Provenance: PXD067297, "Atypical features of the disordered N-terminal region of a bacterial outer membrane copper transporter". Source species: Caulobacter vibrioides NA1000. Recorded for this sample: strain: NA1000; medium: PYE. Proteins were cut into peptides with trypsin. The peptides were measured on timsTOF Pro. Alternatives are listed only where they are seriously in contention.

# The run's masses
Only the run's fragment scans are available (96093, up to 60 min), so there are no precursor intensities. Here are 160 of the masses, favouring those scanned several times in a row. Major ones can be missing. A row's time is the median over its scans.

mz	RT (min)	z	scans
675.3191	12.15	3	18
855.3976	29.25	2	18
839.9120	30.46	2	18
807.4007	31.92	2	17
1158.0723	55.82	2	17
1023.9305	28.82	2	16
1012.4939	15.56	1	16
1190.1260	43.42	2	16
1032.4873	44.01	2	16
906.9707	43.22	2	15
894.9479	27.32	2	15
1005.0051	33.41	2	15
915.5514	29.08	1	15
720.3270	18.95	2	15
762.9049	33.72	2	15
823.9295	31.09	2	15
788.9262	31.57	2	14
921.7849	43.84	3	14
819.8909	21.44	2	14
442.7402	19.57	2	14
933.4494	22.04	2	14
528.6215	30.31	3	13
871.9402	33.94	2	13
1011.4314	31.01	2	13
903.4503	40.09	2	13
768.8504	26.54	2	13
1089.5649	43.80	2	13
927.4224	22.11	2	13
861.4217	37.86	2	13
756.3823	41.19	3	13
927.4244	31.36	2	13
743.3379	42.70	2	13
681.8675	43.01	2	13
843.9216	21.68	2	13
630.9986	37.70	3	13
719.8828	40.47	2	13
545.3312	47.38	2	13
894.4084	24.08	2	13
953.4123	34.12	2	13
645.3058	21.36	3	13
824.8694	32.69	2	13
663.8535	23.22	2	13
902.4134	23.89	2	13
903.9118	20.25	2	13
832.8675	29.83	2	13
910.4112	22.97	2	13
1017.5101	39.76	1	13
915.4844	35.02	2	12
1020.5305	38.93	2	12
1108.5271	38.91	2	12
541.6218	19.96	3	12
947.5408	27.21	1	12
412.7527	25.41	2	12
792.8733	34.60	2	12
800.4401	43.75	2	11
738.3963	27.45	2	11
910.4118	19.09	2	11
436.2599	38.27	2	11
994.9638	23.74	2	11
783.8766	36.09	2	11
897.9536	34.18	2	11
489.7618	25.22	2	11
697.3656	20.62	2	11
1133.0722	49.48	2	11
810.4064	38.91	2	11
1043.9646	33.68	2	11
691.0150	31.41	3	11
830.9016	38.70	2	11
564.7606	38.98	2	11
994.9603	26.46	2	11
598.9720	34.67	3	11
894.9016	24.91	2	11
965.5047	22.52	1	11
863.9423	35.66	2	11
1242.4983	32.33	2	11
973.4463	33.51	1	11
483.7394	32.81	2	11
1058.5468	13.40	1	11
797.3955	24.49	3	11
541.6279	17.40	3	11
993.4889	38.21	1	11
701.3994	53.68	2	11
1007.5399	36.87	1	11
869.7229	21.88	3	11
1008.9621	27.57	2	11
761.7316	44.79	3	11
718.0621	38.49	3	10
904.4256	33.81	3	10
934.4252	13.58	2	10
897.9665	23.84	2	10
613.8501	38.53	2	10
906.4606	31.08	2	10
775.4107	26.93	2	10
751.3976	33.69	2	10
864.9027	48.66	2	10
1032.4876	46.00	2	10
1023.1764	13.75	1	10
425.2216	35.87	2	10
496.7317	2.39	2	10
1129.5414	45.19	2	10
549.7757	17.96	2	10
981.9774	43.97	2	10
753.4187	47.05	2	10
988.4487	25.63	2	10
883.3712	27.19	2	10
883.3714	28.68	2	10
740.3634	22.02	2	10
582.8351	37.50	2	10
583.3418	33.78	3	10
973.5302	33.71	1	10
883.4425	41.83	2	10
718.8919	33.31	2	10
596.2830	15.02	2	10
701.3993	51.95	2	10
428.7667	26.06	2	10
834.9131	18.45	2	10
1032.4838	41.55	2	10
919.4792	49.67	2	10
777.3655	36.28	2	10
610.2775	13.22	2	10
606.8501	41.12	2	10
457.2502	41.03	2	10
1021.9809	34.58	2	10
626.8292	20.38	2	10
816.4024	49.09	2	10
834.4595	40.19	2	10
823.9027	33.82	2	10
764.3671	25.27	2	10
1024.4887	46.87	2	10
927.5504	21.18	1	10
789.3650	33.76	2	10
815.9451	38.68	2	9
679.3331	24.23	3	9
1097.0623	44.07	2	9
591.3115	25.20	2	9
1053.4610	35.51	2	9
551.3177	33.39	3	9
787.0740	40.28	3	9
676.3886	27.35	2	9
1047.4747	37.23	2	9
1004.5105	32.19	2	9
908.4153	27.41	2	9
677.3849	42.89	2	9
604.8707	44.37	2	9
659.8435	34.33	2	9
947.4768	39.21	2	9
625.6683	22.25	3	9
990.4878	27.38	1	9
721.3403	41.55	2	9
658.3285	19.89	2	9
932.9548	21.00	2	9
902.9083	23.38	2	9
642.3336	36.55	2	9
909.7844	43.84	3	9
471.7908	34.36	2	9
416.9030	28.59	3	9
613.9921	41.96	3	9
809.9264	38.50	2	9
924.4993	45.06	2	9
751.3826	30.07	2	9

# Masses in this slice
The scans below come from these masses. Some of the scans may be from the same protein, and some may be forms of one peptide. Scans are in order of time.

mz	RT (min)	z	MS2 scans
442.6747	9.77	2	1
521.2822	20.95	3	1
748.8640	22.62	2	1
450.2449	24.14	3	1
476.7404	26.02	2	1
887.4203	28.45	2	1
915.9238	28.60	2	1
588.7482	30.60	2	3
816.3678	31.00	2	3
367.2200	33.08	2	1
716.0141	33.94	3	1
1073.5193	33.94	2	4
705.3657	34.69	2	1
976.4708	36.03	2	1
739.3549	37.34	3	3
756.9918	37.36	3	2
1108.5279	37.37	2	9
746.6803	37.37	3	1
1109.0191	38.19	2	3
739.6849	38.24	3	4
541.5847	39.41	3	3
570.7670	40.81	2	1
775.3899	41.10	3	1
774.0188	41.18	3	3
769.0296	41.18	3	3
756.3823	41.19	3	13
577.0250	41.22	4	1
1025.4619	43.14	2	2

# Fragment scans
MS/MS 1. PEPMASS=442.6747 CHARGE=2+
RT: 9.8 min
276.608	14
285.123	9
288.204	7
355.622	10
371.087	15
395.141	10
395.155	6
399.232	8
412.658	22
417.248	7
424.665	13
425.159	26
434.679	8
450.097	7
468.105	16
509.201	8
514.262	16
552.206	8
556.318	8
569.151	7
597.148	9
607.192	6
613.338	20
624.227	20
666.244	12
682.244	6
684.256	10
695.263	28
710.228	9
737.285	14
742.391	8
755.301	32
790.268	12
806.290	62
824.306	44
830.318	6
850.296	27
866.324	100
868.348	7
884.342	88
Likeliest peptide: EADNEIR + a calcium ion in place of two protons (+37.947 Da) (site open)
Probability: 90%
Could also be: none close
Source protein: Vitamin B12 receptor (CCNA_01826, A0A0H3C7I0)
Peak identities:
276.608	14 (?)
285.123	9 (?)
288.204	7 (y2)
355.622	10 (?)
371.087	15 (?)
395.141	10 (?)
395.155	6 (?)
399.232	8 (y3-H2O)
412.658	22 (?)
417.248	7 (y3)
424.665	13 (?)
425.159	26 (?)
434.679	8 (?)
450.097	7 (b4-H2O)
468.105	16 (b4)
509.201	8 (?)
514.262	16 (y4-NH3)
552.206	8 (?)
556.318	8 (?)
569.151	7 (a5)
597.148	9 (b5)
607.192	6 (?)
613.338	20 (?)
624.227	20 (?)
666.244	12 (?)
682.244	6 (?)
684.256	10 (y5)
695.263	28 (?)
710.228	9 (b6)
737.285	14 (y6-H2O)
742.391	8 (?)
755.301	32 (y6)
790.268	12 (?)
806.290	62 (?)
824.306	44 (?)
830.318	6 (?)
850.296	27 (?)
866.324	100 (?)
868.348	7 (?)
884.342	88 (parent)

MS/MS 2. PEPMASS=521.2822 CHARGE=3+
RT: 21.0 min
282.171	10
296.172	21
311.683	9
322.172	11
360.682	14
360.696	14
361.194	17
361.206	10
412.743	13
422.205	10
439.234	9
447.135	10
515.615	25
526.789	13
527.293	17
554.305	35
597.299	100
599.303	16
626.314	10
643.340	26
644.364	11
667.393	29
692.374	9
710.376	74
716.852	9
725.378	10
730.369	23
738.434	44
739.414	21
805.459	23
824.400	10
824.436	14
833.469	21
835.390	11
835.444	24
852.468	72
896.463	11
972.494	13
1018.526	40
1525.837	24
Likeliest peptide: RPK[+57.0215]DLANLSATYR
Probability: 30%
Could also be: [+57.0215]-RPKDLANLSATYR (5%)
The peaks do not settle the modification site.
Source protein: Vitamin B12 receptor (CCNA_01826, A0A0H3C7I0), if the peptide is right
Peak identities, taking the likeliest candidate:
282.171	10 (?)
296.172	21 (?)
311.683	9 (?)
322.172	11 (?)
360.682	14 (?)
360.696	14 (?)
361.194	17 (?)
361.206	10 (b6-NH3^2)
412.743	13 (?)
422.205	10 (y3-NH3)
439.234	9 (y3)
447.135	10 (?)
515.615	25 (parent-NH3^3)
526.789	13 (b9^2)
527.293	17 (?)
554.305	35 (b4)
597.299	100 (y5)
599.303	16 (?)
626.314	10 (?)
643.340	26 (?)
644.364	11 (?)
667.393	29 (b5)
692.374	9 (y6-H2O)
710.376	74 (y6)
716.852	9 (?)
725.378	10 (?)
730.369	23 (?)
738.434	44 (b6)
739.414	21 (?)
805.459	23 (?)
824.400	10 (?)
824.436	14 (y7)
833.469	21 (?)
835.390	11 (?)
835.444	24 (b7-NH3)
852.468	72 (b7)
896.463	11 (?)
972.494	13 (?)
1018.526	40 (?)
1525.837	24 (?)

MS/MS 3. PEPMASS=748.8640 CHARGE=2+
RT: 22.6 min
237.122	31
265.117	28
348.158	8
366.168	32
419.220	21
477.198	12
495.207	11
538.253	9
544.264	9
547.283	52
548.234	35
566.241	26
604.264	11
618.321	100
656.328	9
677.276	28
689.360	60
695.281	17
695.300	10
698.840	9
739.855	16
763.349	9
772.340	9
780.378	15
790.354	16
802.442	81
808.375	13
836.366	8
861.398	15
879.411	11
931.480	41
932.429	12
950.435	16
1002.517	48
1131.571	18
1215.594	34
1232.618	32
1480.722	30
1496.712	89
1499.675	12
Likeliest peptide: TYTEAELAAGANTGK
Probability: 99%
Could also be: none close
Source protein: Vitamin B12 receptor (CCNA_01826, A0A0H3C7I0)
Peak identities:
237.122	31 (a2)
265.117	28 (b2)
348.158	8 (b3-H2O)
366.168	32 (b3)
419.220	21 (y4)
477.198	12 (b4-H2O)
495.207	11 (b4)
538.253	9 (a5)
544.264	9 (?)
547.283	52 (y6)
548.234	35 (b5-H2O)
566.241	26 (b5)
604.264	11 (?)
618.321	100 (y7)
656.328	9 (?)
677.276	28 (b6-H2O)
689.360	60 (y8)
695.281	17 (b6)
695.300	10 (?)
698.840	9 (?)
739.855	16 (parent-H2O^2)
763.349	9 (?)
772.340	9 (?)
780.378	15 (a7)
790.354	16 (b7-H2O)
802.442	81 (y9)
808.375	13 (b7)
836.366	8 (?)
861.398	15 (b8-H2O)
879.411	11 (b8)
931.480	41 (y10)
932.429	12 (b9-H2O)
950.435	16 (b9)
1002.517	48 (y11)
1131.571	18 (y12)
1215.594	34 (y13-NH3)
1232.618	32 (y13)
1480.722	30 (?)
1496.712	89 (parent)
1499.675	12 (?)

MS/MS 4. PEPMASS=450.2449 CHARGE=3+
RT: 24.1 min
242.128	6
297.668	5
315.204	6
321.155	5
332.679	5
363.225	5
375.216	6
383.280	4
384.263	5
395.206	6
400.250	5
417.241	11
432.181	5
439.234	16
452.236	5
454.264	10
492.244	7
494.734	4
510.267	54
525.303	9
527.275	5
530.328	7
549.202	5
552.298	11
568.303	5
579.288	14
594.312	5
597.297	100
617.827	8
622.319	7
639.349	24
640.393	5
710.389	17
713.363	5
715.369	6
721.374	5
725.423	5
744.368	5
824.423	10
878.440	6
Likeliest peptide: PKDLANLSATYR
Probability: 99%
Could also be: none close
Source protein: Vitamin B12 receptor (CCNA_01826, A0A0H3C7I0)
Peak identities:
242.128	6 (?)
297.668	5 (?)
315.204	6 (?)
321.155	5 (y2-NH3)
332.679	5 (?)
363.225	5 (?)
375.216	6 (?)
383.280	4 (?)
384.263	5 (?)
395.206	6 (?)
400.250	5 (?)
417.241	11 (?)
432.181	5 (?)
439.234	16 (y3)
452.236	5 (?)
454.264	10 (b4)
492.244	7 (?)
494.734	4 (?)
510.267	54 (y4)
525.303	9 (b5)
527.275	5 (?)
530.328	7 (?)
549.202	5 (?)
552.298	11 (?)
568.303	5 (?)
579.288	14 (y5-H2O)
594.312	5 (?)
597.297	100 (y5)
617.827	8 (y11-NH3^2)
622.319	7 (b6-NH3)
639.349	24 (b6)
640.393	5 (?)
710.389	17 (y6)
713.363	5 (?)
715.369	6 (?)
721.374	5 (?)
725.423	5 (?)
744.368	5 (?)
824.423	10 (y7)
878.440	6 (y8-NH3)

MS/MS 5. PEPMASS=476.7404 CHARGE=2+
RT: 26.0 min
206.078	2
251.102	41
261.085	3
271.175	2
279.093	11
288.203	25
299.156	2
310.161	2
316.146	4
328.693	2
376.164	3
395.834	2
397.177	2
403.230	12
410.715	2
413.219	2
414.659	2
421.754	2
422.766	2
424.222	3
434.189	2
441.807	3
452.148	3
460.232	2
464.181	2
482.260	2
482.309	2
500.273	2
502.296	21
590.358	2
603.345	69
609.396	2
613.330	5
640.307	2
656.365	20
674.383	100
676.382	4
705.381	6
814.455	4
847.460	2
Likeliest peptide: DYATVDLR
Probability: 99%
Could also be: none close
Source protein: Vitamin B12 receptor (CCNA_01826, A0A0H3C7I0)
Peak identities:
206.078	2 (?)
251.102	41 (a2)
261.085	3 (b2-H2O)
271.175	2 (y2-NH3)
279.093	11 (b2)
288.203	25 (y2)
299.156	2 (?)
310.161	2 (?)
316.146	4 (?)
328.693	2 (y6-H2O^2)
376.164	3 (?)
395.834	2 (?)
397.177	2 (?)
403.230	12 (y3)
410.715	2 (y7-NH3^2)
413.219	2 (?)
414.659	2 (?)
421.754	2 (?)
422.766	2 (?)
424.222	3 (?)
434.189	2 (?)
441.807	3 (?)
452.148	3 (?)
460.232	2 (?)
464.181	2 (?)
482.260	2 (?)
482.309	2 (?)
500.273	2 (?)
502.296	21 (y4)
590.358	2 (?)
603.345	69 (y5)
609.396	2 (?)
613.330	5 (?)
640.307	2 (?)
656.365	20 (y6-H2O)
674.383	100 (y6)
676.382	4 (?)
705.381	6 (?)
814.455	4 (?)
847.460	2 (?)

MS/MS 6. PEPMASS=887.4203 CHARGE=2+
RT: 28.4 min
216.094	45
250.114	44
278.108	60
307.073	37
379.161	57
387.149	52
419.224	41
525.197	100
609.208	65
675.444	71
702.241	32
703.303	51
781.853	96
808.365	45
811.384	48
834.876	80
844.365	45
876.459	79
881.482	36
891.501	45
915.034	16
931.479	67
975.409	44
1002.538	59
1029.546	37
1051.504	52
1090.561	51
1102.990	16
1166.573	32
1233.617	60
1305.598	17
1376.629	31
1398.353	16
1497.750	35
Against scan 3, the neutral mass is about 277.11 Da heavier. Recurring here: scan 3's y4, y10 and y11.
Likeliest peptide: NYTYTEAELAAGANTGK
Probability: 75%
Could also be: none close
Source protein: Vitamin B12 receptor (CCNA_01826, A0A0H3C7I0), if the peptide is right
Peak identities:
216.094	45 (?)
250.114	44 (a2)
278.108	60 (b2)
307.073	37 (?)
379.161	57 (b3)
387.149	52 (?)
419.224	41 (y4)
525.197	100 (b4-NH3)
609.208	65 (?)
675.444	71 (?)
702.241	32 (?)
703.303	51 (?)
781.853	96 (?)
808.365	45 (?)
811.384	48 (?)
834.876	80 (?)
844.365	45 (?)
876.459	79 (?)
881.482	36 (?)
891.501	45 (?)
915.034	16 (?)
931.479	67 (y10)
975.409	44 (?)
1002.538	59 (y11)
1029.546	37 (?)
1051.504	52 (?)
1090.561	51 (?)
1102.990	16 (?)
1166.573	32 (?)
1233.617	60 (?)
1305.598	17 (?)
1376.629	31 (?)
1398.353	16 (?)
1497.750	35 (?)

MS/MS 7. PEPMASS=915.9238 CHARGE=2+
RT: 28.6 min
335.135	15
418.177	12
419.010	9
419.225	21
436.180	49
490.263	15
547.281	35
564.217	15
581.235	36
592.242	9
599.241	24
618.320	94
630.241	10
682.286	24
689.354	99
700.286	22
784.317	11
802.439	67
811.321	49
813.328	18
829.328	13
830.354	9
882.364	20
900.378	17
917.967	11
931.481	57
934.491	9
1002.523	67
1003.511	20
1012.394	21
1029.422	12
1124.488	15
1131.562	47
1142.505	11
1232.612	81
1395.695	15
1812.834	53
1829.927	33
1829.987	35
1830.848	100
Relative to scan 3, the neutral mass is about 334.12 Da heavier. The peaks in common include that scan's y6, y7, y8, y9, y10, y11, y12 and y13. Moved by the same mass: that scan's b2 to 599.241 (b5 here), b3 to 700.286 (b6 here), b4 to 829.328 (b7 here), b5 to 900.378 (b8 here), b6 to 1029.422 (b9 here).
Likeliest peptide: GNYTYTEAELAAGANTGK
Probability: 99%
Could also be: none close
Source protein: Vitamin B12 receptor (CCNA_01826, A0A0H3C7I0)
Peak identities:
335.135	15 (b3)
418.177	12 (b4-H2O)
419.010	9 (?)
419.225	21 (y4)
436.180	49 (b4)
490.263	15 (y5)
547.281	35 (y6)
564.217	15 (?)
581.235	36 (b5-H2O)
592.242	9 (?)
599.241	24 (b5)
618.320	94 (y7)
630.241	10 (?)
682.286	24 (b6-H2O)
689.354	99 (y8)
700.286	22 (b6)
784.317	11 (?)
802.439	67 (y9)
811.321	49 (b7-H2O)
813.328	18 (?)
829.328	13 (b7)
830.354	9 (?)
882.364	20 (b8-H2O)
900.378	17 (b8)
917.967	11 (?)
931.481	57 (y10)
934.491	9 (?)
1002.523	67 (y11)
1003.511	20 (?)
1012.394	21 (b9-NH3)
1029.422	12 (b9)
1124.488	15 (b10-H2O)
1131.562	47 (y12)
1142.505	11 (b10)
1232.612	81 (y13)
1395.695	15 (y14)
1812.834	53 (?)
1829.927	33 (?)
1829.987	35 (?)
1830.848	100 (parent)

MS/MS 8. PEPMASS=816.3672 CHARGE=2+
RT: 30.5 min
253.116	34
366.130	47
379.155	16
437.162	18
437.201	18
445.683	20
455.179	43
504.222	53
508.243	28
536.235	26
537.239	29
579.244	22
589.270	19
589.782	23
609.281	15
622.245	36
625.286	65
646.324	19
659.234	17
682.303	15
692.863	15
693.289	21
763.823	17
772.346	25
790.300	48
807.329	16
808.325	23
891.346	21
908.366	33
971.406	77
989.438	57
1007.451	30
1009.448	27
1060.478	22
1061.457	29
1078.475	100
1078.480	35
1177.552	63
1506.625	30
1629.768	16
Likeliest peptide: TYNNEANTVAVSDYA
Probability: 99%
Could also be: none close
Source protein: Vitamin B12 receptor (CCNA_01826, A0A0H3C7I0)
Peak identities:
253.116	34 (y2)
366.130	47 (int. SDY)
379.155	16 (b3)
437.162	18 (y4-H2O)
437.201	18 (?)
445.683	20 (?)
455.179	43 (y4)
504.222	53 (?)
508.243	28 (?)
536.235	26 (y5-H2O)
537.239	29 (?)
579.244	22 (?)
589.270	19 (?)
589.782	23 (?)
609.281	15 (?)
622.245	36 (b5)
625.286	65 (y6)
646.324	19 (?)
659.234	17 (?)
682.303	15 (?)
692.863	15 (?)
693.289	21 (b6)
763.823	17 (?)
772.346	25 (?)
790.300	48 (b7-NH3)
807.329	16 (b7)
808.325	23 (?)
891.346	21 (b8-NH3)
908.366	33 (b8)
971.406	77 (?)
989.438	57 (b9-H2O)
1007.451	30 (b9)
1009.448	27 (?)
1060.478	22 (b10-H2O)
1061.457	29 (b10-NH3)
1078.475	100 (?)
1078.480	35 (b10)
1177.552	63 (b11)
1506.625	30 (?)
1629.768	16 (?)

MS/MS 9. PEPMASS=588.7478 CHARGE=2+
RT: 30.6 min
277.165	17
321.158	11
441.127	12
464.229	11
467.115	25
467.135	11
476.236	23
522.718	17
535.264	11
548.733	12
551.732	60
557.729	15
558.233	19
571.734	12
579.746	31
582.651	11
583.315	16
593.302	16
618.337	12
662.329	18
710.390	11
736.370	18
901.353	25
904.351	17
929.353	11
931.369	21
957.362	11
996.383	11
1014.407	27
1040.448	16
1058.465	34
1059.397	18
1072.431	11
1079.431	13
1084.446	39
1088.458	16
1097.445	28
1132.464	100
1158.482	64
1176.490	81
Likeliest peptide: unassigned

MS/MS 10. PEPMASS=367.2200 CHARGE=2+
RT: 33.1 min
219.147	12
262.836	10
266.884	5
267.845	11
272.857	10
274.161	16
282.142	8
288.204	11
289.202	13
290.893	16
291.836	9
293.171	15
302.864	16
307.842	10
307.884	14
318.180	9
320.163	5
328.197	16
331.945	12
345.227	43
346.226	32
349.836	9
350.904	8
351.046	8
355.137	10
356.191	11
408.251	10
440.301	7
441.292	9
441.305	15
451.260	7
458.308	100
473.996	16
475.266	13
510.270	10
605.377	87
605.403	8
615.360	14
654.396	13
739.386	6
Likeliest peptide: GAFLGLR
Probability: 99%
Could also be: none close
Source protein: Vitamin B12 receptor (CCNA_01826, A0A0H3C7I0)
Peak identities:
219.147	12 (?)
262.836	10 (?)
266.884	5 (?)
267.845	11 (?)
272.857	10 (?)
274.161	16 (?)
282.142	8 (?)
288.204	11 (y2)
289.202	13 (?)
290.893	16 (?)
291.836	9 (?)
293.171	15 (?)
302.864	16 (?)
307.842	10 (?)
307.884	14 (?)
318.180	9 (int. FLG)
320.163	5 (?)
328.197	16 (y3-NH3)
331.945	12 (?)
345.227	43 (y3)
346.226	32 (?)
349.836	9 (?)
350.904	8 (?)
351.046	8 (?)
355.137	10 (?)
356.191	11 (?)
408.251	10 (?)
440.301	7 (y4-H2O)
441.292	9 (?)
441.305	15 (?)
451.260	7 (?)
458.308	100 (y4)
473.996	16 (?)
475.266	13 (?)
510.270	10 (?)
605.377	87 (y5)
605.403	8 (?)
615.360	14 (?)
654.396	13 (?)
739.386	6 (?)

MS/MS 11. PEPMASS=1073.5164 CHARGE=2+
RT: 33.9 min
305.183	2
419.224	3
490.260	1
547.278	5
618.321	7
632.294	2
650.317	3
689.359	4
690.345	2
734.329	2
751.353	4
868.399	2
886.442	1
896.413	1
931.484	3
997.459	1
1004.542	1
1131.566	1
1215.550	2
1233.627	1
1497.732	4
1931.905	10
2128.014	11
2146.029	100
Against scan 7, the neutral mass is about 315.19 Da heavier. Recurring here: that scan's y4, y5, y6, y7, y8, y10 and y12. Moved by the same mass: scan 7's b3 to 650.317 (b6 here), b4 to 751.353 (b7 here), b8 to 1215.550 (b11 here).
Likeliest peptide: TITGNYTYTEAELAAGANTGK
Probability: 99%
Could also be: none close
Source protein: Vitamin B12 receptor (CCNA_01826, A0A0H3C7I0)
Peak identities:
305.183	2 (y3)
419.224	3 (y4)
490.260	1 (y5)
547.278	5 (y6)
618.321	7 (y7)
632.294	2 (b6-H2O)
650.317	3 (b6)
689.359	4 (y8)
690.345	2 (?)
734.329	2 (b7-NH3)
751.353	4 (b7)
868.399	2 (?)
886.442	1 (?)
896.413	1 (b8-H2O)
931.484	3 (y10)
997.459	1 (b9-H2O)
1004.542	1 (?)
1131.566	1 (y12)
1215.550	2 (b11)
1233.627	1 (?)
1497.732	4 (?)
1931.905	10 (y19)
2128.014	11 (?)
2146.029	100 (parent)

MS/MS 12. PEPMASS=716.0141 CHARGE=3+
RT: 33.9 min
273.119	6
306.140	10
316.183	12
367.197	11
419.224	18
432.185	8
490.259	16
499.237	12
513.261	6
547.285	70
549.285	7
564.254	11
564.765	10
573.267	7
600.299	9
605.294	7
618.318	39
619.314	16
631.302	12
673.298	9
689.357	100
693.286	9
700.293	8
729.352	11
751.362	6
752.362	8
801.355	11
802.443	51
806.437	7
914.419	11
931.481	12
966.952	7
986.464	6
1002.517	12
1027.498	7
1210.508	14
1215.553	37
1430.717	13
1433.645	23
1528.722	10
Same neutral mass as scan 11, at another charge and at about the same time. Recurring here: scan 11's b7, b11, y4, y5, y6, y7, y8 and y10.
Likeliest peptide: TITGNYTYTEAELAAGANTGK
Probability: 99%
Could also be: none close
Source protein: Vitamin B12 receptor (CCNA_01826, A0A0H3C7I0)
Peak identities:
273.119	6 (int. TGN)
306.140	10 (?)
316.183	12 (b3)
367.197	11 (?)
419.224	18 (y4)
432.185	8 (?)
490.259	16 (y5)
499.237	12 (?)
513.261	6 (?)
547.285	70 (y6)
549.285	7 (?)
564.254	11 (?)
564.765	10 (?)
573.267	7 (?)
600.299	9 (y7-H2O)
605.294	7 (?)
618.318	39 (y7)
619.314	16 (?)
631.302	12 (?)
673.298	9 (?)
689.357	100 (y8)
693.286	9 (?)
700.293	8 (?)
729.352	11 (?)
751.362	6 (b7)
752.362	8 (?)
801.355	11 (?)
802.443	51 (y9)
806.437	7 (?)
914.419	11 (b8)
931.481	12 (y10)
966.952	7 (?)
986.464	6 (?)
1002.517	12 (y11)
1027.498	7 (?)
1210.508	14 (?)
1215.553	37 (b11)
1430.717	13 (?)
1433.645	23 (?)
1528.722	10 (b14)

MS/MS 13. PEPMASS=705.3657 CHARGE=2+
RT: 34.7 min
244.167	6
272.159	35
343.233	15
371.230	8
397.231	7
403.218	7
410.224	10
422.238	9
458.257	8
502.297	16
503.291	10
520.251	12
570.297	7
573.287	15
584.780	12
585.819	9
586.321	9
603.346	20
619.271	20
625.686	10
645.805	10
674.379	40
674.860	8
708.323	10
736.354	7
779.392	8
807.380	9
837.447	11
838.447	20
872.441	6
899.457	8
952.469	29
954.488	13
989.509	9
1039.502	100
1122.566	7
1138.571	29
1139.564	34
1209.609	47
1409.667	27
Compared with scan 5, this peptide measures about 457.25 Da heavier. Shared peaks include that scan's y4, y5 and y6. Shifted by that mass: that scan's b2 to 736.354 (b7 here).
Likeliest peptide: TVAVSDYATVDLR
Probability: 99%
Could also be: none close
Source protein: Vitamin B12 receptor (CCNA_01826, A0A0H3C7I0)
Peak identities:
244.167	6 (a3)
272.159	35 (b3)
343.233	15 (a4)
371.230	8 (b4)
397.231	7 (?)
403.218	7 (?)
410.224	10 (y7-H2O^2)
422.238	9 (?)
458.257	8 (b5)
502.297	16 (y4)
503.291	10 (?)
520.251	12 (y9^2)
570.297	7 (?)
573.287	15 (b6)
584.780	12 (?)
585.819	9 (?)
586.321	9 (y5-NH3)
603.346	20 (y5)
619.271	20 (?)
625.686	10 (?)
645.805	10 (?)
674.379	40 (y6)
674.860	8 (?)
708.323	10 (?)
736.354	7 (b7)
779.392	8 (a8)
807.380	9 (b8)
837.447	11 (y7)
838.447	20 (?)
872.441	6 (?)
899.457	8 (?)
952.469	29 (y8)
954.488	13 (?)
989.509	9 (?)
1039.502	100 (y9)
1122.566	7 (?)
1138.571	29 (y10)
1139.564	34 (?)
1209.609	47 (y11)
1409.667	27 (?)

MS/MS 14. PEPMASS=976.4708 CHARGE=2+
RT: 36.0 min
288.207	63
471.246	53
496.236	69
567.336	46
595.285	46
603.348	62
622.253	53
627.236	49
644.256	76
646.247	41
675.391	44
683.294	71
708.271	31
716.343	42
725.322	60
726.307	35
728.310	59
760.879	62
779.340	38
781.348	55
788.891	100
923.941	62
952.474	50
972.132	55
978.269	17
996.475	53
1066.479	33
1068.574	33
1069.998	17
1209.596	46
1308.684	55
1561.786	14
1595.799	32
Compared with scan 13, this peptide measures about 542.21 Da heavier. Recurring here: that scan's y5, y8 and y11.
Likeliest peptide: NNEANTVAVSDYATVDLR
Probability: 90%
Could also be: none close
Source protein: Vitamin B12 receptor (CCNA_01826, A0A0H3C7I0)
Peak identities:
288.207	63 (y2)
471.246	53 (?)
496.236	69 (?)
567.336	46 (?)
595.285	46 (?)
603.348	62 (y5)
622.253	53 (?)
627.236	49 (b6-NH3)
644.256	76 (b6)
646.247	41 (?)
675.391	44 (?)
683.294	71 (?)
708.271	31 (?)
716.343	42 (?)
725.322	60 (b7-H2O)
726.307	35 (b7-NH3)
728.310	59 (?)
760.879	62 (?)
779.340	38 (?)
781.348	55 (?)
788.891	100 (y15-H2O^2)
923.941	62 (?)
952.474	50 (y8)
972.132	55 (?)
978.269	17 (?)
996.475	53 (?)
1066.479	33 (?)
1068.574	33 (?)
1069.998	17 (?)
1209.596	46 (y11)
1308.684	55 (y12)
1561.786	14 (?)
1595.799	32 (?)

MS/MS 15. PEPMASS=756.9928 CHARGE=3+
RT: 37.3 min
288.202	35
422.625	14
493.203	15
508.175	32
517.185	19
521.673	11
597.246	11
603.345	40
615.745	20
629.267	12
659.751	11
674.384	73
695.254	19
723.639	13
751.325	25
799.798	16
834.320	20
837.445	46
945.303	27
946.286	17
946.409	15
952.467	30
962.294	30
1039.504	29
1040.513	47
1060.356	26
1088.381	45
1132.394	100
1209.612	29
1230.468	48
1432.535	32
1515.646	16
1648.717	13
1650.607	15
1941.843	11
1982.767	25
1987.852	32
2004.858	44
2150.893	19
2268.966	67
Likeliest peptide: TYNNEANTVAVSDYATVDLR, carrying an iron(III) ion in place of three protons (+52.911 Da) at an undetermined site
Probability: 40%
Could also be: none close
Source protein: Vitamin B12 receptor (CCNA_01826, A0A0H3C7I0), if the peptide is right
Peak identities:
288.202	35 (y2)
422.625	14 (?)
493.203	15 (b4)
508.175	32 (?)
517.185	19 (?)
521.673	11 (?)
597.246	11 (?)
603.345	40 (y5)
615.745	20 (?)
629.267	12 (?)
659.751	11 (?)
674.384	73 (y6)
695.254	19 (?)
723.639	13 (?)
751.325	25 (parent-NH3^3)
799.798	16 (?)
834.320	20 (?)
837.445	46 (y7)
945.303	27 (?)
946.286	17 (?)
946.409	15 (?)
952.467	30 (y8)
962.294	30 (?)
1039.504	29 (y9)
1040.513	47 (?)
1060.356	26 (b9)
1088.381	45 (?)
1132.394	100 (?)
1209.612	29 (y11)
1230.468	48 (b11)
1432.535	32 (b13)
1515.646	16 (?)
1648.717	13 (?)
1650.607	15 (?)
1941.843	11 (?)
1982.767	25 (?)
1987.852	32 (?)
2004.858	44 (y18)
2150.893	19 (y19-NH3)
2268.966	67 (parent)

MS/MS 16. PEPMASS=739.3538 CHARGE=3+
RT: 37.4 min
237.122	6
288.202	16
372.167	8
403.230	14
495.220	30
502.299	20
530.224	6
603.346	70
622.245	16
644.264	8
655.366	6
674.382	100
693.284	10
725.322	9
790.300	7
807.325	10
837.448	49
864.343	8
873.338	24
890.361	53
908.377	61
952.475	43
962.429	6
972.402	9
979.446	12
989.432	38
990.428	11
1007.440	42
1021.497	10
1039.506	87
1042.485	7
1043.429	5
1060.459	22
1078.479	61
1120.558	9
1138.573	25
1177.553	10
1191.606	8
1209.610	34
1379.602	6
Compared with scan 14, the neutral mass is about 264.11 Da heavier. The peaks in common include scan 14's y2, y5, y8 and y11. Shifted by that mass: that scan's b6 to 908.377 (b8 here).
Likeliest peptide: TYNNEANTVAVSDYATVDLR
Probability: 99%
Could also be: none close
Source protein: Vitamin B12 receptor (CCNA_01826, A0A0H3C7I0)
Peak identities:
237.122	6 (a2)
288.202	16 (y2)
372.167	8 (?)
403.230	14 (y3)
495.220	30 (?)
502.299	20 (y4)
530.224	6 (?)
603.346	70 (y5)
622.245	16 (b5)
644.264	8 (?)
655.366	6 (?)
674.382	100 (y6)
693.284	10 (b6)
725.322	9 (?)
790.300	7 (b7-NH3)
807.325	10 (b7)
837.448	49 (y7)
864.343	8 (?)
873.338	24 (?)
890.361	53 (b8-H2O)
908.377	61 (b8)
952.475	43 (y8)
962.429	6 (?)
972.402	9 (?)
979.446	12 (a9)
989.432	38 (b9-H2O)
990.428	11 (b9-H2O M+1)
1007.440	42 (b9)
1021.497	10 (y9-H2O)
1039.506	87 (y9)
1042.485	7 (?)
1043.429	5 (?)
1060.459	22 (b10-H2O)
1078.479	61 (b10)
1120.558	9 (y10-H2O)
1138.573	25 (y10)
1177.553	10 (b11)
1191.606	8 (y11-H2O)
1209.610	34 (y11)
1379.602	6 (b13)

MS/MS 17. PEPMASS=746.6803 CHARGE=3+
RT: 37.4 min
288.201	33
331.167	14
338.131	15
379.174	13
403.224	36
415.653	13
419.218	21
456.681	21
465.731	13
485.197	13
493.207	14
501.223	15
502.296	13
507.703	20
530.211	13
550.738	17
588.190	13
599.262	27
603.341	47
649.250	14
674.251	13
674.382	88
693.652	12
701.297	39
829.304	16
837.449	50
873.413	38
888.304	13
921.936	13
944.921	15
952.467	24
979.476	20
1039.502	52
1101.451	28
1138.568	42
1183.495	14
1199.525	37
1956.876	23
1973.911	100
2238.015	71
Relative to scan 16, the neutral mass is about 21.98 Da heavier. Shared peaks include that scan's y3, y4, y5, y6, y7, y8, y9 and y10. Moved by the same mass: that scan's b7 to 829.304, b11 to 1199.525.
Likeliest peptide: TYNNEANTVAVSDYATVDLR, carrying a sodium ion in place of a proton (+21.982 Da) at an undetermined site
Probability: 90%
Could also be: none close
Source protein: Vitamin B12 receptor (CCNA_01826, A0A0H3C7I0)
Peak identities:
288.201	33 (y2)
331.167	14 (?)
338.131	15 (?)
379.174	13 (?)
403.224	36 (y3)
415.653	13 (?)
419.218	21 (?)
456.681	21 (?)
465.731	13 (?)
485.197	13 (?)
493.207	14 (b4)
501.223	15 (?)
502.296	13 (y4)
507.703	20 (?)
530.211	13 (?)
550.738	17 (?)
588.190	13 (?)
599.262	27 (?)
603.341	47 (y5)
649.250	14 (?)
674.251	13 (?)
674.382	88 (y6)
693.652	12 (?)
701.297	39 (?)
829.304	16 (b7)
837.449	50 (y7)
873.413	38 (y16^2)
888.304	13 (?)
921.936	13 (?)
944.921	15 (?)
952.467	24 (y8)
979.476	20 (?)
1039.502	52 (y9)
1101.451	28 (?)
1138.568	42 (y10)
1183.495	14 (?)
1199.525	37 (b11)
1956.876	23 (y18-NH3)
1973.911	100 (y18)
2238.015	71 (parent)

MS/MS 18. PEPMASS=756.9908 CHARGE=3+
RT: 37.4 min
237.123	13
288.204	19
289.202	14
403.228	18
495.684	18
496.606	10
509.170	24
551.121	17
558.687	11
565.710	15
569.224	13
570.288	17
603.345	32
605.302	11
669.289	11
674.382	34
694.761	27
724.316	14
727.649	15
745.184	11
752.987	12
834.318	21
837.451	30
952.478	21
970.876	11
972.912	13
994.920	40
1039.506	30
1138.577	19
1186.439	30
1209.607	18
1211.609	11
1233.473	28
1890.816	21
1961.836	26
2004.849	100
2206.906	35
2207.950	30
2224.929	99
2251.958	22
Compared with scan 16, the neutral mass is about 52.91 Da heavier. The peaks in common include scan 16's y3, y5, y6, y7, y8, y9, y10 and y11.
Likeliest peptide: TYNNEANTVAVSDYATVDLR and an iron(III) ion in place of three protons (+52.911 Da), position not fixed by the fragments
Probability: 90%
Could also be: none close
Source protein: Vitamin B12 receptor (CCNA_01826, A0A0H3C7I0)
Peak identities:
237.123	13 (a2)
288.204	19 (y2)
289.202	14 (?)
403.228	18 (y3)
495.684	18 (?)
496.606	10 (?)
509.170	24 (?)
551.121	17 (?)
558.687	11 (?)
565.710	15 (?)
569.224	13 (?)
570.288	17 (?)
603.345	32 (y5)
605.302	11 (y11^2)
669.289	11 (?)
674.382	34 (y6)
694.761	27 (?)
724.316	14 (?)
727.649	15 (?)
745.184	11 (?)
752.987	12 (?)
834.318	21 (?)
837.451	30 (y7)
952.478	21 (y8)
970.876	11 (?)
972.912	13 (?)
994.920	40 (?)
1039.506	30 (y9)
1138.577	19 (y10)
1186.439	30 (?)
1209.607	18 (y11)
1211.609	11 (?)
1233.473	28 (?)
1890.816	21 (y17)
1961.836	26 (?)
2004.849	100 (y18)
2206.906	35 (?)
2207.950	30 (?)
2224.929	99 (?)
2251.958	22 (?)

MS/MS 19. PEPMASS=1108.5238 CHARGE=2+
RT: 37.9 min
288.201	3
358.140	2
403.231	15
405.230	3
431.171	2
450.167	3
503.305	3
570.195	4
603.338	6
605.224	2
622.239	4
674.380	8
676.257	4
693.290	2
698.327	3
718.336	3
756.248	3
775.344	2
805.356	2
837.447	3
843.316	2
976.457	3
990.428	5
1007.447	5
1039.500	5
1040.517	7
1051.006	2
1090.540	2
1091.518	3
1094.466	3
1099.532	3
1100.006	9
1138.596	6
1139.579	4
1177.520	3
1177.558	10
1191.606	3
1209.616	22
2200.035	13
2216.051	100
Same neutral mass as scan 16, in a different charge state. The peaks in common include scan 16's y2, y3, y5, y6, y7, y9, y10 and y11.
Likeliest peptide: TYNNEANTVAVSDYATVDLR
Probability: 99%
Could also be: none close
Source protein: Vitamin B12 receptor (CCNA_01826, A0A0H3C7I0)
Peak identities:
288.201	3 (y2)
358.140	2 (?)
403.231	15 (y3)
405.230	3 (?)
431.171	2 (?)
450.167	3 (?)
503.305	3 (?)
570.195	4 (?)
603.338	6 (y5)
605.224	2 (b5-NH3)
622.239	4 (b5)
674.380	8 (y6)
676.257	4 (b6-NH3)
693.290	2 (b6)
698.327	3 (?)
718.336	3 (?)
756.248	3 (?)
775.344	2 (?)
805.356	2 (?)
837.447	3 (y7)
843.316	2 (?)
976.457	3 (y18^2)
990.428	5 (b9-NH3)
1007.447	5 (b9)
1039.500	5 (y9)
1040.517	7 (?)
1051.006	2 (?)
1090.540	2 (?)
1091.518	3 (?)
1094.466	3 (?)
1099.532	3 (parent-H2O^2)
1100.006	9 (parent-NH3^2)
1138.596	6 (y10)
1139.579	4 (?)
1177.520	3 (?)
1177.558	10 (b11)
1191.606	3 (y11-H2O)
1209.616	22 (y11)
2200.035	13 (?)
2216.051	100 (parent)

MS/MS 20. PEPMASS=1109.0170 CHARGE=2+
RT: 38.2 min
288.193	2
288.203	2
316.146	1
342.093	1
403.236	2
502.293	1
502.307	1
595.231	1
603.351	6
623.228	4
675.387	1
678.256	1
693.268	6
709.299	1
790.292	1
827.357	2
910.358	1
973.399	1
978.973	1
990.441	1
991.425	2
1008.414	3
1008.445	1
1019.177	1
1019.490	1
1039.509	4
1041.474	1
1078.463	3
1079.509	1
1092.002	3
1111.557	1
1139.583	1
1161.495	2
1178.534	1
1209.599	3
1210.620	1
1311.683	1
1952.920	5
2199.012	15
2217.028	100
Likeliest peptide: TYN[+0.9840]NEANTVAVSDYATVDLR
Probability: 45%
Could also be: TYNN[+0.9840]EANTVAVSDYATVDLR (40%)
The peaks do not settle the modification site.
Source protein: Vitamin B12 receptor (CCNA_01826, A0A0H3C7I0)
Peak identities, taking the likeliest candidate:
288.193	2 (?)
288.203	2 (y2)
316.146	1 (?)
342.093	1 (?)
403.236	2 (y3)
502.293	1 (y4)
502.307	1 (?)
595.231	1 (?)
603.351	6 (y5)
623.228	4 (b5)
675.387	1 (?)
678.256	1 (?)
693.268	6 (?)
709.299	1 (?)
790.292	1 (b7-H2O)
827.357	2 (?)
910.358	1 (?)
973.399	1 (?)
978.973	1 (?)
990.441	1 (?)
991.425	2 (?)
1008.414	3 (b9)
1008.445	1 (?)
1019.177	1 (?)
1019.490	1 (?)
1039.509	4 (y9)
1041.474	1 (?)
1078.463	3 (?)
1079.509	1 (?)
1092.002	3 (?)
1111.557	1 (?)
1139.583	1 (?)
1161.495	2 (b11-NH3)
1178.534	1 (b11)
1209.599	3 (y11)
1210.620	1 (?)
1311.683	1 (?)
1952.920	5 (y18)
2199.012	15 (?)
2217.028	100 (parent)

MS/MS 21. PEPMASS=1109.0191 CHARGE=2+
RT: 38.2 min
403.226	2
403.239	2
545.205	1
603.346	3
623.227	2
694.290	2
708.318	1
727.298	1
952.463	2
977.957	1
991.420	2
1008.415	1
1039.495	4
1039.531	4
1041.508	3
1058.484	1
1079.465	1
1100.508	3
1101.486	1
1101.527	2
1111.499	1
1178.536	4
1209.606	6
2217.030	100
Likeliest peptide: TYN[+0.9840]NEANTVAVSDYATVDLR
Probability: 45%
Could also be: TYNN[+0.9840]EANTVAVSDYATVDLR (40%)
The peaks do not settle the modification site.
Source protein: Vitamin B12 receptor (CCNA_01826, A0A0H3C7I0)
Peak identities, taking the likeliest candidate:
403.226	2 (y3)
403.239	2 (?)
545.205	1 (?)
603.346	3 (y5)
623.227	2 (b5)
694.290	2 (?)
708.318	1 (?)
727.298	1 (?)
952.463	2 (y8)
977.957	1 (?)
991.420	2 (?)
1008.415	1 (b9)
1039.495	4 (y9)
1039.531	4 (?)
1041.508	3 (?)
1058.484	1 (y19^2)
1079.465	1 (b10)
1100.508	3 (parent-NH3^2)
1101.486	1 (?)
1101.527	2 (?)
1111.499	1 (?)
1178.536	4 (b11)
1209.606	6 (y11)
2217.030	100 (?)

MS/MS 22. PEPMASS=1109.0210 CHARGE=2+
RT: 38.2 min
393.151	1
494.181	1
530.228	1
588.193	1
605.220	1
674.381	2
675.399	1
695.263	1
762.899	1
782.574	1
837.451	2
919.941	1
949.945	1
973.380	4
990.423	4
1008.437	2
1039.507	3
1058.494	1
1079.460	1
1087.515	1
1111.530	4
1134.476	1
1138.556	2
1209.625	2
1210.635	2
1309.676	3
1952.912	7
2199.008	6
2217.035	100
Compared with scan 16, the neutral mass is about 0.99 Da heavier. Recurring here: scan 16's y6, y7, y9, y10 and y11. Shifted by that mass: that scan's b9 to 1008.437, b10 to 1079.460.
Likeliest peptide: TYNN[+0.9840]EANTVAVSDYATVDLR
Probability: 70%
Could also be: TYN[+0.9840]NEANTVAVSDYATVDLR (10%); TYNNEAN[+0.9840]TVAVSDYATVDLR (5%)
The peaks do not settle the modification site.
Source protein: Vitamin B12 receptor (CCNA_01826, A0A0H3C7I0)
Peak identities, taking the likeliest candidate:
393.151	1 (?)
494.181	1 (b4)
530.228	1 (?)
588.193	1 (?)
605.220	1 (b5-H2O)
674.381	2 (y6)
675.399	1 (?)
695.263	1 (?)
762.899	1 (?)
782.574	1 (?)
837.451	2 (y7)
919.941	1 (y17^2)
949.945	1 (?)
973.380	4 (?)
990.423	4 (b9-H2O)
1008.437	2 (b9)
1039.507	3 (y9)
1058.494	1 (y19^2)
1079.460	1 (b10)
1087.515	1 (?)
1111.530	4 (?)
1134.476	1 (?)
1138.556	2 (y10)
1209.625	2 (y11)
1210.635	2 (y11 M+1)
1309.676	3 (?)
1952.912	7 (y18)
2199.008	6 (?)
2217.035	100 (parent)

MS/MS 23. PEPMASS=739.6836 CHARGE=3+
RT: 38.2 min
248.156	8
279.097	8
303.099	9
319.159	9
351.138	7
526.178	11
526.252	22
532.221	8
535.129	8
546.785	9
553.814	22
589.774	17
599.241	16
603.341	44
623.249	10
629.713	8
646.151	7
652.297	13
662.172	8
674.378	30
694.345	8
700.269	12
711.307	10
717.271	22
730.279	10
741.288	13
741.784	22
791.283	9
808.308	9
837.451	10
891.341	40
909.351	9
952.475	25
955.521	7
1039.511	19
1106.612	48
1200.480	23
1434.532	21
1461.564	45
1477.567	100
Likeliest peptide: TYNN[+0.9840]EANTVAVSDYATVDLR
Probability: 35%
Could also be: TYN[+0.9840]NEANTVAVSDYATVDLR (35%); TYNNEAN[+0.9840]TVAVSDYATVDLR (20%)
The peaks do not settle the modification site.
Source protein: Vitamin B12 receptor (CCNA_01826, A0A0H3C7I0)
Peak identities, taking the likeliest candidate:
248.156	8 (?)
279.097	8 (?)
303.099	9 (?)
319.159	9 (?)
351.138	7 (?)
526.178	11 (?)
526.252	22 (?)
532.221	8 (?)
535.129	8 (?)
546.785	9 (?)
553.814	22 (?)
589.774	17 (?)
599.241	16 (?)
603.341	44 (y5)
623.249	10 (?)
629.713	8 (?)
646.151	7 (?)
652.297	13 (?)
662.172	8 (?)
674.378	30 (y6)
694.345	8 (?)
700.269	12 (?)
711.307	10 (?)
717.271	22 (?)
730.279	10 (?)
741.288	13 (?)
741.784	22 (?)
791.283	9 (b7-NH3)
808.308	9 (b7)
837.451	10 (y7)
891.341	40 (b8-H2O)
909.351	9 (b8)
952.475	25 (y8)
955.521	7 (?)
1039.511	19 (y9)
1106.612	48 (?)
1200.480	23 (?)
1434.532	21 (?)
1461.564	45 (?)
1477.567	100 (?)

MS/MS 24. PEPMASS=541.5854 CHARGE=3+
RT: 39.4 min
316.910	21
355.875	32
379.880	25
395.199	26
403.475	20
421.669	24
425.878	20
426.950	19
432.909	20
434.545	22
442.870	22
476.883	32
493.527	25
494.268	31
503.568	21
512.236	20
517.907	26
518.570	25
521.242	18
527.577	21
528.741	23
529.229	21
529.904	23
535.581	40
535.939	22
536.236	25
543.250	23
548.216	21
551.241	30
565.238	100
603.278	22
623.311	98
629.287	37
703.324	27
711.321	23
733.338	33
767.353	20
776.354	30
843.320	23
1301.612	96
Likeliest peptide: ASYPISETLEVYGR with a potassium ion in place of a proton (+37.956 Da); the site is not settled
Probability: 40%
Could also be: none close
Source protein: Vitamin B12 receptor (CCNA_01826, A0A0H3C7I0), if the peptide is right
Peak identities:
316.910	21 (?)
355.875	32 (?)
379.880	25 (?)
395.199	26 (y3)
403.475	20 (?)
421.669	24 (?)
425.878	20 (?)
426.950	19 (?)
432.909	20 (?)
434.545	22 (?)
442.870	22 (?)
476.883	32 (?)
493.527	25 (?)
494.268	31 (y4)
503.568	21 (?)
512.236	20 (?)
517.907	26 (y13^3)
518.570	25 (?)
521.242	18 (?)
527.577	21 (?)
528.741	23 (?)
529.229	21 (?)
529.904	23 (?)
535.581	40 (parent-H2O^3)
535.939	22 (?)
536.236	25 (?)
543.250	23 (?)
548.216	21 (?)
551.241	30 (?)
565.238	100 (?)
603.278	22 (?)
623.311	98 (y5)
629.287	37 (?)
703.324	27 (?)
711.321	23 (?)
733.338	33 (?)
767.353	20 (y13-H2O^2)
776.354	30 (y13^2)
843.320	23 (?)
1301.612	96 (y11)

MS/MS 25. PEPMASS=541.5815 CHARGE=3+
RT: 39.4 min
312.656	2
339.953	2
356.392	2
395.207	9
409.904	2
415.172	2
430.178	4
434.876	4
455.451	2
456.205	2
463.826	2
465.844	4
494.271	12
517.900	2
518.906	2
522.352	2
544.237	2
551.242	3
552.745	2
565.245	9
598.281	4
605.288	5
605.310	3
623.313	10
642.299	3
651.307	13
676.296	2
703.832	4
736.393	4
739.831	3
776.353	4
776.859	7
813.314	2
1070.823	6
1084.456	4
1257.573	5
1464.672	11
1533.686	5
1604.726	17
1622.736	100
Likeliest peptide: ASYPISETLEVYGR with a calcium ion in place of two protons (+37.947 Da) (unlocalised)
Probability: 90%
Could also be: none close
Source protein: Vitamin B12 receptor (CCNA_01826, A0A0H3C7I0)
Peak identities:
312.656	2 (?)
339.953	2 (?)
356.392	2 (?)
395.207	9 (y3)
409.904	2 (?)
415.172	2 (?)
430.178	4 (?)
434.876	4 (?)
455.451	2 (?)
456.205	2 (?)
463.826	2 (?)
465.844	4 (?)
494.271	12 (y4)
517.900	2 (?)
518.906	2 (?)
522.352	2 (?)
544.237	2 (?)
551.242	3 (?)
552.745	2 (?)
565.245	9 (?)
598.281	4 (?)
605.288	5 (?)
605.310	3 (y5-H2O)
623.313	10 (y5)
642.299	3 (y11-H2O^2)
651.307	13 (y11^2)
676.296	2 (?)
703.832	4 (?)
736.393	4 (y6)
739.831	3 (?)
776.353	4 (y13^2)
776.859	7 (y13^2 M+1)
813.314	2 (?)
1070.823	6 (?)
1084.456	4 (?)
1257.573	5 (?)
1464.672	11 (y12)
1533.686	5 (y13-H2O)
1604.726	17 (?)
1622.736	100 (parent)

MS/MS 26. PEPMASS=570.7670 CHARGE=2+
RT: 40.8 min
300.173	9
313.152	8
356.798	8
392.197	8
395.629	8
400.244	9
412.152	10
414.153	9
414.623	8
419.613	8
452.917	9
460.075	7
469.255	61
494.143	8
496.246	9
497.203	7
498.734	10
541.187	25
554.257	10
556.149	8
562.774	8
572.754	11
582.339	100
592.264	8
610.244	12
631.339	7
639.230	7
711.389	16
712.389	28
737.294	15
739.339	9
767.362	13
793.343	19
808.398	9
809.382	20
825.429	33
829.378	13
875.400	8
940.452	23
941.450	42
Likeliest peptide: EADNEIRFF
Probability: 99%
Could also be: none close
Source protein: Vitamin B12 receptor (CCNA_01826, A0A0H3C7I0)
Peak identities:
300.173	9 (?)
313.152	8 (y2)
356.798	8 (?)
392.197	8 (?)
395.629	8 (?)
400.244	9 (?)
412.152	10 (b4-H2O)
414.153	9 (?)
414.623	8 (?)
419.613	8 (?)
452.917	9 (?)
460.075	7 (?)
469.255	61 (y3)
494.143	8 (?)
496.246	9 (?)
497.203	7 (?)
498.734	10 (?)
541.187	25 (b5-H2O)
554.257	10 (?)
556.149	8 (?)
562.774	8 (?)
572.754	11 (?)
582.339	100 (y4)
592.264	8 (?)
610.244	12 (?)
631.339	7 (?)
639.230	7 (?)
711.389	16 (y5)
712.389	28 (?)
737.294	15 (?)
739.339	9 (?)
767.362	13 (?)
793.343	19 (?)
808.398	9 (y6-NH3)
809.382	20 (?)
825.429	33 (y6)
829.378	13 (?)
875.400	8 (?)
940.452	23 (y7)
941.450	42 (?)

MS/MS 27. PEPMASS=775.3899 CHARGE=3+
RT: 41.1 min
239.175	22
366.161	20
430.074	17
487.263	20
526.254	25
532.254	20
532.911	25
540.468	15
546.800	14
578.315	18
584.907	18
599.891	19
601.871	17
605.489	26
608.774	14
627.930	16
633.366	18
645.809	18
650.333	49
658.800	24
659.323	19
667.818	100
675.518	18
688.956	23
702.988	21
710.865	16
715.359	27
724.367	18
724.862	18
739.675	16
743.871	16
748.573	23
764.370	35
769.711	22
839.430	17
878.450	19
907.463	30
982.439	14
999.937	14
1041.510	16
Likeliest peptide: VENALDK[+57.0215]DYQTILNYGTPGR
Probability: 30%
Could also be: [+57.0215]-VENALDKDYQTILNYGTPGR (10%)
The peaks do not settle the modification site.
Source protein: Vitamin B12 receptor (CCNA_01826, A0A0H3C7I0), if the peptide is right
Peak identities, taking the likeliest candidate:
239.175	22 (?)
366.161	20 (?)
430.074	17 (?)
487.263	20 (y5)
526.254	25 (?)
532.254	20 (?)
532.911	25 (?)
540.468	15 (?)
546.800	14 (?)
578.315	18 (?)
584.907	18 (?)
599.891	19 (?)
601.871	17 (?)
605.489	26 (?)
608.774	14 (b10-NH3^2)
627.930	16 (?)
633.366	18 (?)
645.809	18 (?)
650.333	49 (y6)
658.800	24 (b11-H2O^2)
659.323	19 (?)
667.818	100 (b11^2)
675.518	18 (?)
688.956	23 (?)
702.988	21 (?)
710.865	16 (?)
715.359	27 (b12-H2O^2)
724.367	18 (b12^2)
724.862	18 (?)
739.675	16 (?)
743.871	16 (?)
748.573	23 (?)
764.370	35 (y7)
769.711	22 (parent-NH3^3)
839.430	17 (?)
878.450	19 (?)
907.463	30 (?)
982.439	14 (?)
999.937	14 (?)
1041.510	16 (?)

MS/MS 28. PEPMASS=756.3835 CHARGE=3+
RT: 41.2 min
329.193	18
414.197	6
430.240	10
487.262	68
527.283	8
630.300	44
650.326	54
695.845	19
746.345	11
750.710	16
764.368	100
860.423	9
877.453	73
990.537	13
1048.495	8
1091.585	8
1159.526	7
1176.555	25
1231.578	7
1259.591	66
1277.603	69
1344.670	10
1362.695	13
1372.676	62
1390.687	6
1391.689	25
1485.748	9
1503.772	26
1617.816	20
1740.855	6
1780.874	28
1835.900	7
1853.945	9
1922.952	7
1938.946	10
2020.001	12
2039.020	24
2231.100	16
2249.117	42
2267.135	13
Likeliest peptide: VENALDKDYQTILNYGTPGR
Probability: 99%
Could also be: none close
Source protein: Vitamin B12 receptor (CCNA_01826, A0A0H3C7I0)
Peak identities:
329.193	18 (y3)
414.197	6 (b4)
430.240	10 (y4)
487.262	68 (y5)
527.283	8 (b5)
630.300	44 (b11-H2O^2)
650.326	54 (y6)
695.845	19 (b12^2)
746.345	11 (?)
750.710	16 (parent-NH3^3)
764.368	100 (y7)
860.423	9 (y8-NH3)
877.453	73 (y8)
990.537	13 (y9)
1048.495	8 (b9)
1091.585	8 (y10)
1159.526	7 (b10-NH3)
1176.555	25 (b10)
1231.578	7 (?)
1259.591	66 (b11-H2O)
1277.603	69 (b11)
1344.670	10 (?)
1362.695	13 (a12)
1372.676	62 (b12-H2O)
1390.687	6 (b12)
1391.689	25 (?)
1485.748	9 (b13-H2O)
1503.772	26 (b13)
1617.816	20 (b14)
1740.855	6 (y15)
1780.874	28 (b15)
1835.900	7 (?)
1853.945	9 (y16)
1922.952	7 (?)
1938.946	10 (b17)
2020.001	12 (?)
2039.020	24 (y18)
2231.100	16 (?)
2249.117	42 (?)
2267.135	13 (parent)

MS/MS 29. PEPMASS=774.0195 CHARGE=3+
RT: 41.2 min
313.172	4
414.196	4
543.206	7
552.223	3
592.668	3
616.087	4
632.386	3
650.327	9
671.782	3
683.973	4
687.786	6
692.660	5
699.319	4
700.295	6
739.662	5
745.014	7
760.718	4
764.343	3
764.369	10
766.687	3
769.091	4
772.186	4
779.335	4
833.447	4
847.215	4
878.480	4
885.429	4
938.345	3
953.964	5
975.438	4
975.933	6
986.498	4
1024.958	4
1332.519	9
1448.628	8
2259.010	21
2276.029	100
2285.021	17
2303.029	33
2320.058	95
Likeliest peptide: VENALDKDYQTILNYGTPGR, carrying an iron(III) ion in place of three protons (+52.911 Da) at an undetermined site
Probability: 40%
Could also be: none close
Source protein: Vitamin B12 receptor (CCNA_01826, A0A0H3C7I0), if the peptide is right
Peak identities:
313.172	4 (?)
414.196	4 (b4)
543.206	7 (?)
552.223	3 (?)
592.668	3 (?)
616.087	4 (?)
632.386	3 (?)
650.327	9 (y6)
671.782	3 (?)
683.973	4 (?)
687.786	6 (?)
692.660	5 (?)
699.319	4 (?)
700.295	6 (?)
739.662	5 (?)
745.014	7 (?)
760.718	4 (?)
764.343	3 (?)
764.369	10 (y7)
766.687	3 (?)
769.091	4 (?)
772.186	4 (?)
779.335	4 (?)
833.447	4 (?)
847.215	4 (?)
878.480	4 (?)
885.429	4 (?)
938.345	3 (b8)
953.964	5 (?)
975.438	4 (?)
975.933	6 (?)
986.498	4 (?)
1024.958	4 (?)
1332.519	9 (?)
1448.628	8 (?)
2259.010	21 (?)
2276.029	100 (?)
2285.021	17 (?)
2303.029	33 (?)
2320.058	95 (?)

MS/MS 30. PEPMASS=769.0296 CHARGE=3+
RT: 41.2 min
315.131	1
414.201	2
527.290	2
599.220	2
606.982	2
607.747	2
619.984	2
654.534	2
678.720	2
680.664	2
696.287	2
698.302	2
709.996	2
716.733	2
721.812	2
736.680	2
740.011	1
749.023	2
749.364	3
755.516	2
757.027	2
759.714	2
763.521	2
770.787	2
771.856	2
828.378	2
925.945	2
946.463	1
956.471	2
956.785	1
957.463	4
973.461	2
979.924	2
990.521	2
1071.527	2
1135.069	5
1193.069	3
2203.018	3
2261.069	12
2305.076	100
Likeliest peptide: VENALDKDYQTILNYGTPGR and a calcium ion in place of two protons (+37.947 Da), position not fixed by the fragments
Probability: 30%
Could also be: none close
Source protein: Vitamin B12 receptor (CCNA_01826, A0A0H3C7I0), if the peptide is right
Peak identities:
315.131	1 (?)
414.201	2 (b4)
527.290	2 (b5)
599.220	2 (?)
606.982	2 (?)
607.747	2 (b10^2)
619.984	2 (?)
654.534	2 (?)
678.720	2 (?)
680.664	2 (?)
696.287	2 (?)
698.302	2 (?)
709.996	2 (?)
716.733	2 (?)
721.812	2 (?)
736.680	2 (?)
740.011	1 (?)
749.023	2 (?)
749.364	3 (y13^2)
755.516	2 (?)
757.027	2 (?)
759.714	2 (?)
763.521	2 (?)
770.787	2 (?)
771.856	2 (?)
828.378	2 (b14^2)
925.945	2 (?)
946.463	1 (y16^2)
956.471	2 (?)
956.785	1 (?)
957.463	4 (?)
973.461	2 (y17-NH3^2)
979.924	2 (b17-H2O^2)
990.521	2 (y9)
1071.527	2 (?)
1135.069	5 (?)
1193.069	3 (?)
2203.018	3 (?)
2261.069	12 (?)
2305.076	100 (parent)

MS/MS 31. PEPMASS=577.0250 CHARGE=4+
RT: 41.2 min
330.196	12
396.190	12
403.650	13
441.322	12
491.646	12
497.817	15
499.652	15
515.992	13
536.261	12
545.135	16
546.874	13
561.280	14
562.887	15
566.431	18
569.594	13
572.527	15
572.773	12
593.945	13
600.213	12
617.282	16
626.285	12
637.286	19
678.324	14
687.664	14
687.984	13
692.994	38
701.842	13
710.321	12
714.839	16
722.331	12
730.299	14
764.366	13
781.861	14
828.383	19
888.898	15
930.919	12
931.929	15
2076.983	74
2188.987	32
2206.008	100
Likeliest peptide: unassigned

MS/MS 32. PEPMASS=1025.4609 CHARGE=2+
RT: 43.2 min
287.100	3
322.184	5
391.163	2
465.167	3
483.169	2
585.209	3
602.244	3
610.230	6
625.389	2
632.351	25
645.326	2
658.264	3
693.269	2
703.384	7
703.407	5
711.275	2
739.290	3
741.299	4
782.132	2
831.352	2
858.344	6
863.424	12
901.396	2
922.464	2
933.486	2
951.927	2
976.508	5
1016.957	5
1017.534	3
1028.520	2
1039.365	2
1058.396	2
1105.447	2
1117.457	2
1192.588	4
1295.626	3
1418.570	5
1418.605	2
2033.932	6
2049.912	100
Likeliest peptide: FSC[+57.0215]SFGATDTIC[+57.0215]APGGVFR
Probability: 90%
Could also be: none close
Source protein: Vitamin B12 receptor (CCNA_01826, A0A0H3C7I0)
Peak identities:
287.100	3 (?)
322.184	5 (y2)
391.163	2 (?)
465.167	3 (?)
483.169	2 (?)
585.209	3 (?)
602.244	3 (?)
610.230	6 (?)
625.389	2 (?)
632.351	25 (y6)
645.326	2 (?)
658.264	3 (?)
693.269	2 (?)
703.384	7 (y7)
703.407	5 (?)
711.275	2 (?)
739.290	3 (b7-H2O)
741.299	4 (?)
782.132	2 (?)
831.352	2 (?)
858.344	6 (b8)
863.424	12 (y8)
901.396	2 (?)
922.464	2 (?)
933.486	2 (?)
951.927	2 (y18^2)
976.508	5 (y9)
1016.957	5 (parent-NH3^2)
1017.534	3 (?)
1028.520	2 (?)
1039.365	2 (?)
1058.396	2 (?)
1105.447	2 (?)
1117.457	2 (?)
1192.588	4 (y11)
1295.626	3 (?)
1418.570	5 (b13)
1418.605	2 (?)
2033.932	6 (?)
2049.912	100 (parent)

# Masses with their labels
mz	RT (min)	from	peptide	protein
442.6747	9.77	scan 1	EADNEIR with a calcium ion in place of two protons (+37.947 Da); the site is not settled	Vitamin B12 receptor (A0A0H3C7I0)
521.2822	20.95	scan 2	RPK[+57.0215]DLANLSATYR (only a guess)	Vitamin B12 receptor (A0A0H3C7I0), if the peptide is right
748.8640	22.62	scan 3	TYTEAELAAGANTGK	Vitamin B12 receptor (A0A0H3C7I0)
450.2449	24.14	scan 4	PKDLANLSATYR	Vitamin B12 receptor (A0A0H3C7I0)
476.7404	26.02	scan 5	DYATVDLR	Vitamin B12 receptor (A0A0H3C7I0)
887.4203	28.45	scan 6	NYTYTEAELAAGANTGK (uncertain)	Vitamin B12 receptor (A0A0H3C7I0), if the peptide is right
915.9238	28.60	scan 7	GNYTYTEAELAAGANTGK	Vitamin B12 receptor (A0A0H3C7I0)
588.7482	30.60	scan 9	not assigned	-
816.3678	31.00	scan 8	TYNNEANTVAVSDYA	Vitamin B12 receptor (A0A0H3C7I0)
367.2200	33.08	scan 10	GAFLGLR	Vitamin B12 receptor (A0A0H3C7I0)
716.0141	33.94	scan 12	TITGNYTYTEAELAAGANTGK	Vitamin B12 receptor (A0A0H3C7I0)
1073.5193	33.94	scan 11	TITGNYTYTEAELAAGANTGK	Vitamin B12 receptor (A0A0H3C7I0)
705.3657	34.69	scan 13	TVAVSDYATVDLR	Vitamin B12 receptor (A0A0H3C7I0)
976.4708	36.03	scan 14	NNEANTVAVSDYATVDLR	Vitamin B12 receptor (A0A0H3C7I0)
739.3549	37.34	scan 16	TYNNEANTVAVSDYATVDLR	Vitamin B12 receptor (A0A0H3C7I0)
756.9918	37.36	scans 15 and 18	TYNNEANTVAVSDYATVDLR and an iron(III) ion in place of three protons (+52.911 Da), position not fixed by the fragments	Vitamin B12 receptor (A0A0H3C7I0)
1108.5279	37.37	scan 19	TYNNEANTVAVSDYATVDLR	Vitamin B12 receptor (A0A0H3C7I0)
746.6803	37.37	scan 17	TYNNEANTVAVSDYATVDLR, carrying a sodium ion in place of a proton (+21.982 Da) at an undetermined site	Vitamin B12 receptor (A0A0H3C7I0)
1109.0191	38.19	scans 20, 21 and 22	TYNN[+0.9840]EANTVAVSDYATVDLR (site uncertain)	Vitamin B12 receptor (A0A0H3C7I0)
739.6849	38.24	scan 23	TYNN[+0.9840]EANTVAVSDYATVDLR (site uncertain)	Vitamin B12 receptor (A0A0H3C7I0)
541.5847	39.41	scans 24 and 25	ASYPISETLEVYGR and a calcium ion in place of two protons (+37.947 Da), position not fixed by the fragments	Vitamin B12 receptor (A0A0H3C7I0)
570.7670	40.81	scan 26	EADNEIRFF	Vitamin B12 receptor (A0A0H3C7I0)
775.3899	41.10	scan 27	VENALDK[+57.0215]DYQTILNYGTPGR (only a guess)	Vitamin B12 receptor (A0A0H3C7I0), if the peptide is right
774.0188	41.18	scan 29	VENALDKDYQTILNYGTPGR plus an iron(III) ion in place of three protons (+52.911 Da), site not determined (only a guess)	Vitamin B12 receptor (A0A0H3C7I0), if the peptide is right
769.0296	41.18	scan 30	VENALDKDYQTILNYGTPGR, carrying a calcium ion in place of two protons (+37.947 Da) at an undetermined site (only a guess)	Vitamin B12 receptor (A0A0H3C7I0), if the peptide is right
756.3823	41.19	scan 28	VENALDKDYQTILNYGTPGR	Vitamin B12 receptor (A0A0H3C7I0)
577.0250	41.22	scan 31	not assigned	-
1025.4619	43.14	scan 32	FSC[+57.0215]SFGATDTIC[+57.0215]APGGVFR	Vitamin B12 receptor (A0A0H3C7I0)

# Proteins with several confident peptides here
- Scans 1, 3, 4, 5, 7, 8, 10, 11, 12, 13, 14, 16, 17, 18, 19, 20, 21, 22, 23, 25, 26, 28 and 32: 15 peptides of Vitamin B12 receptor (CCNA_01826, A0A0H3C7I0). These scans cover residues 479-505, 533-553, 559-570 and 587-647 of its 650 residues. Scans 2, 6, 15, 24, 27, 29 and 30 may belong here too.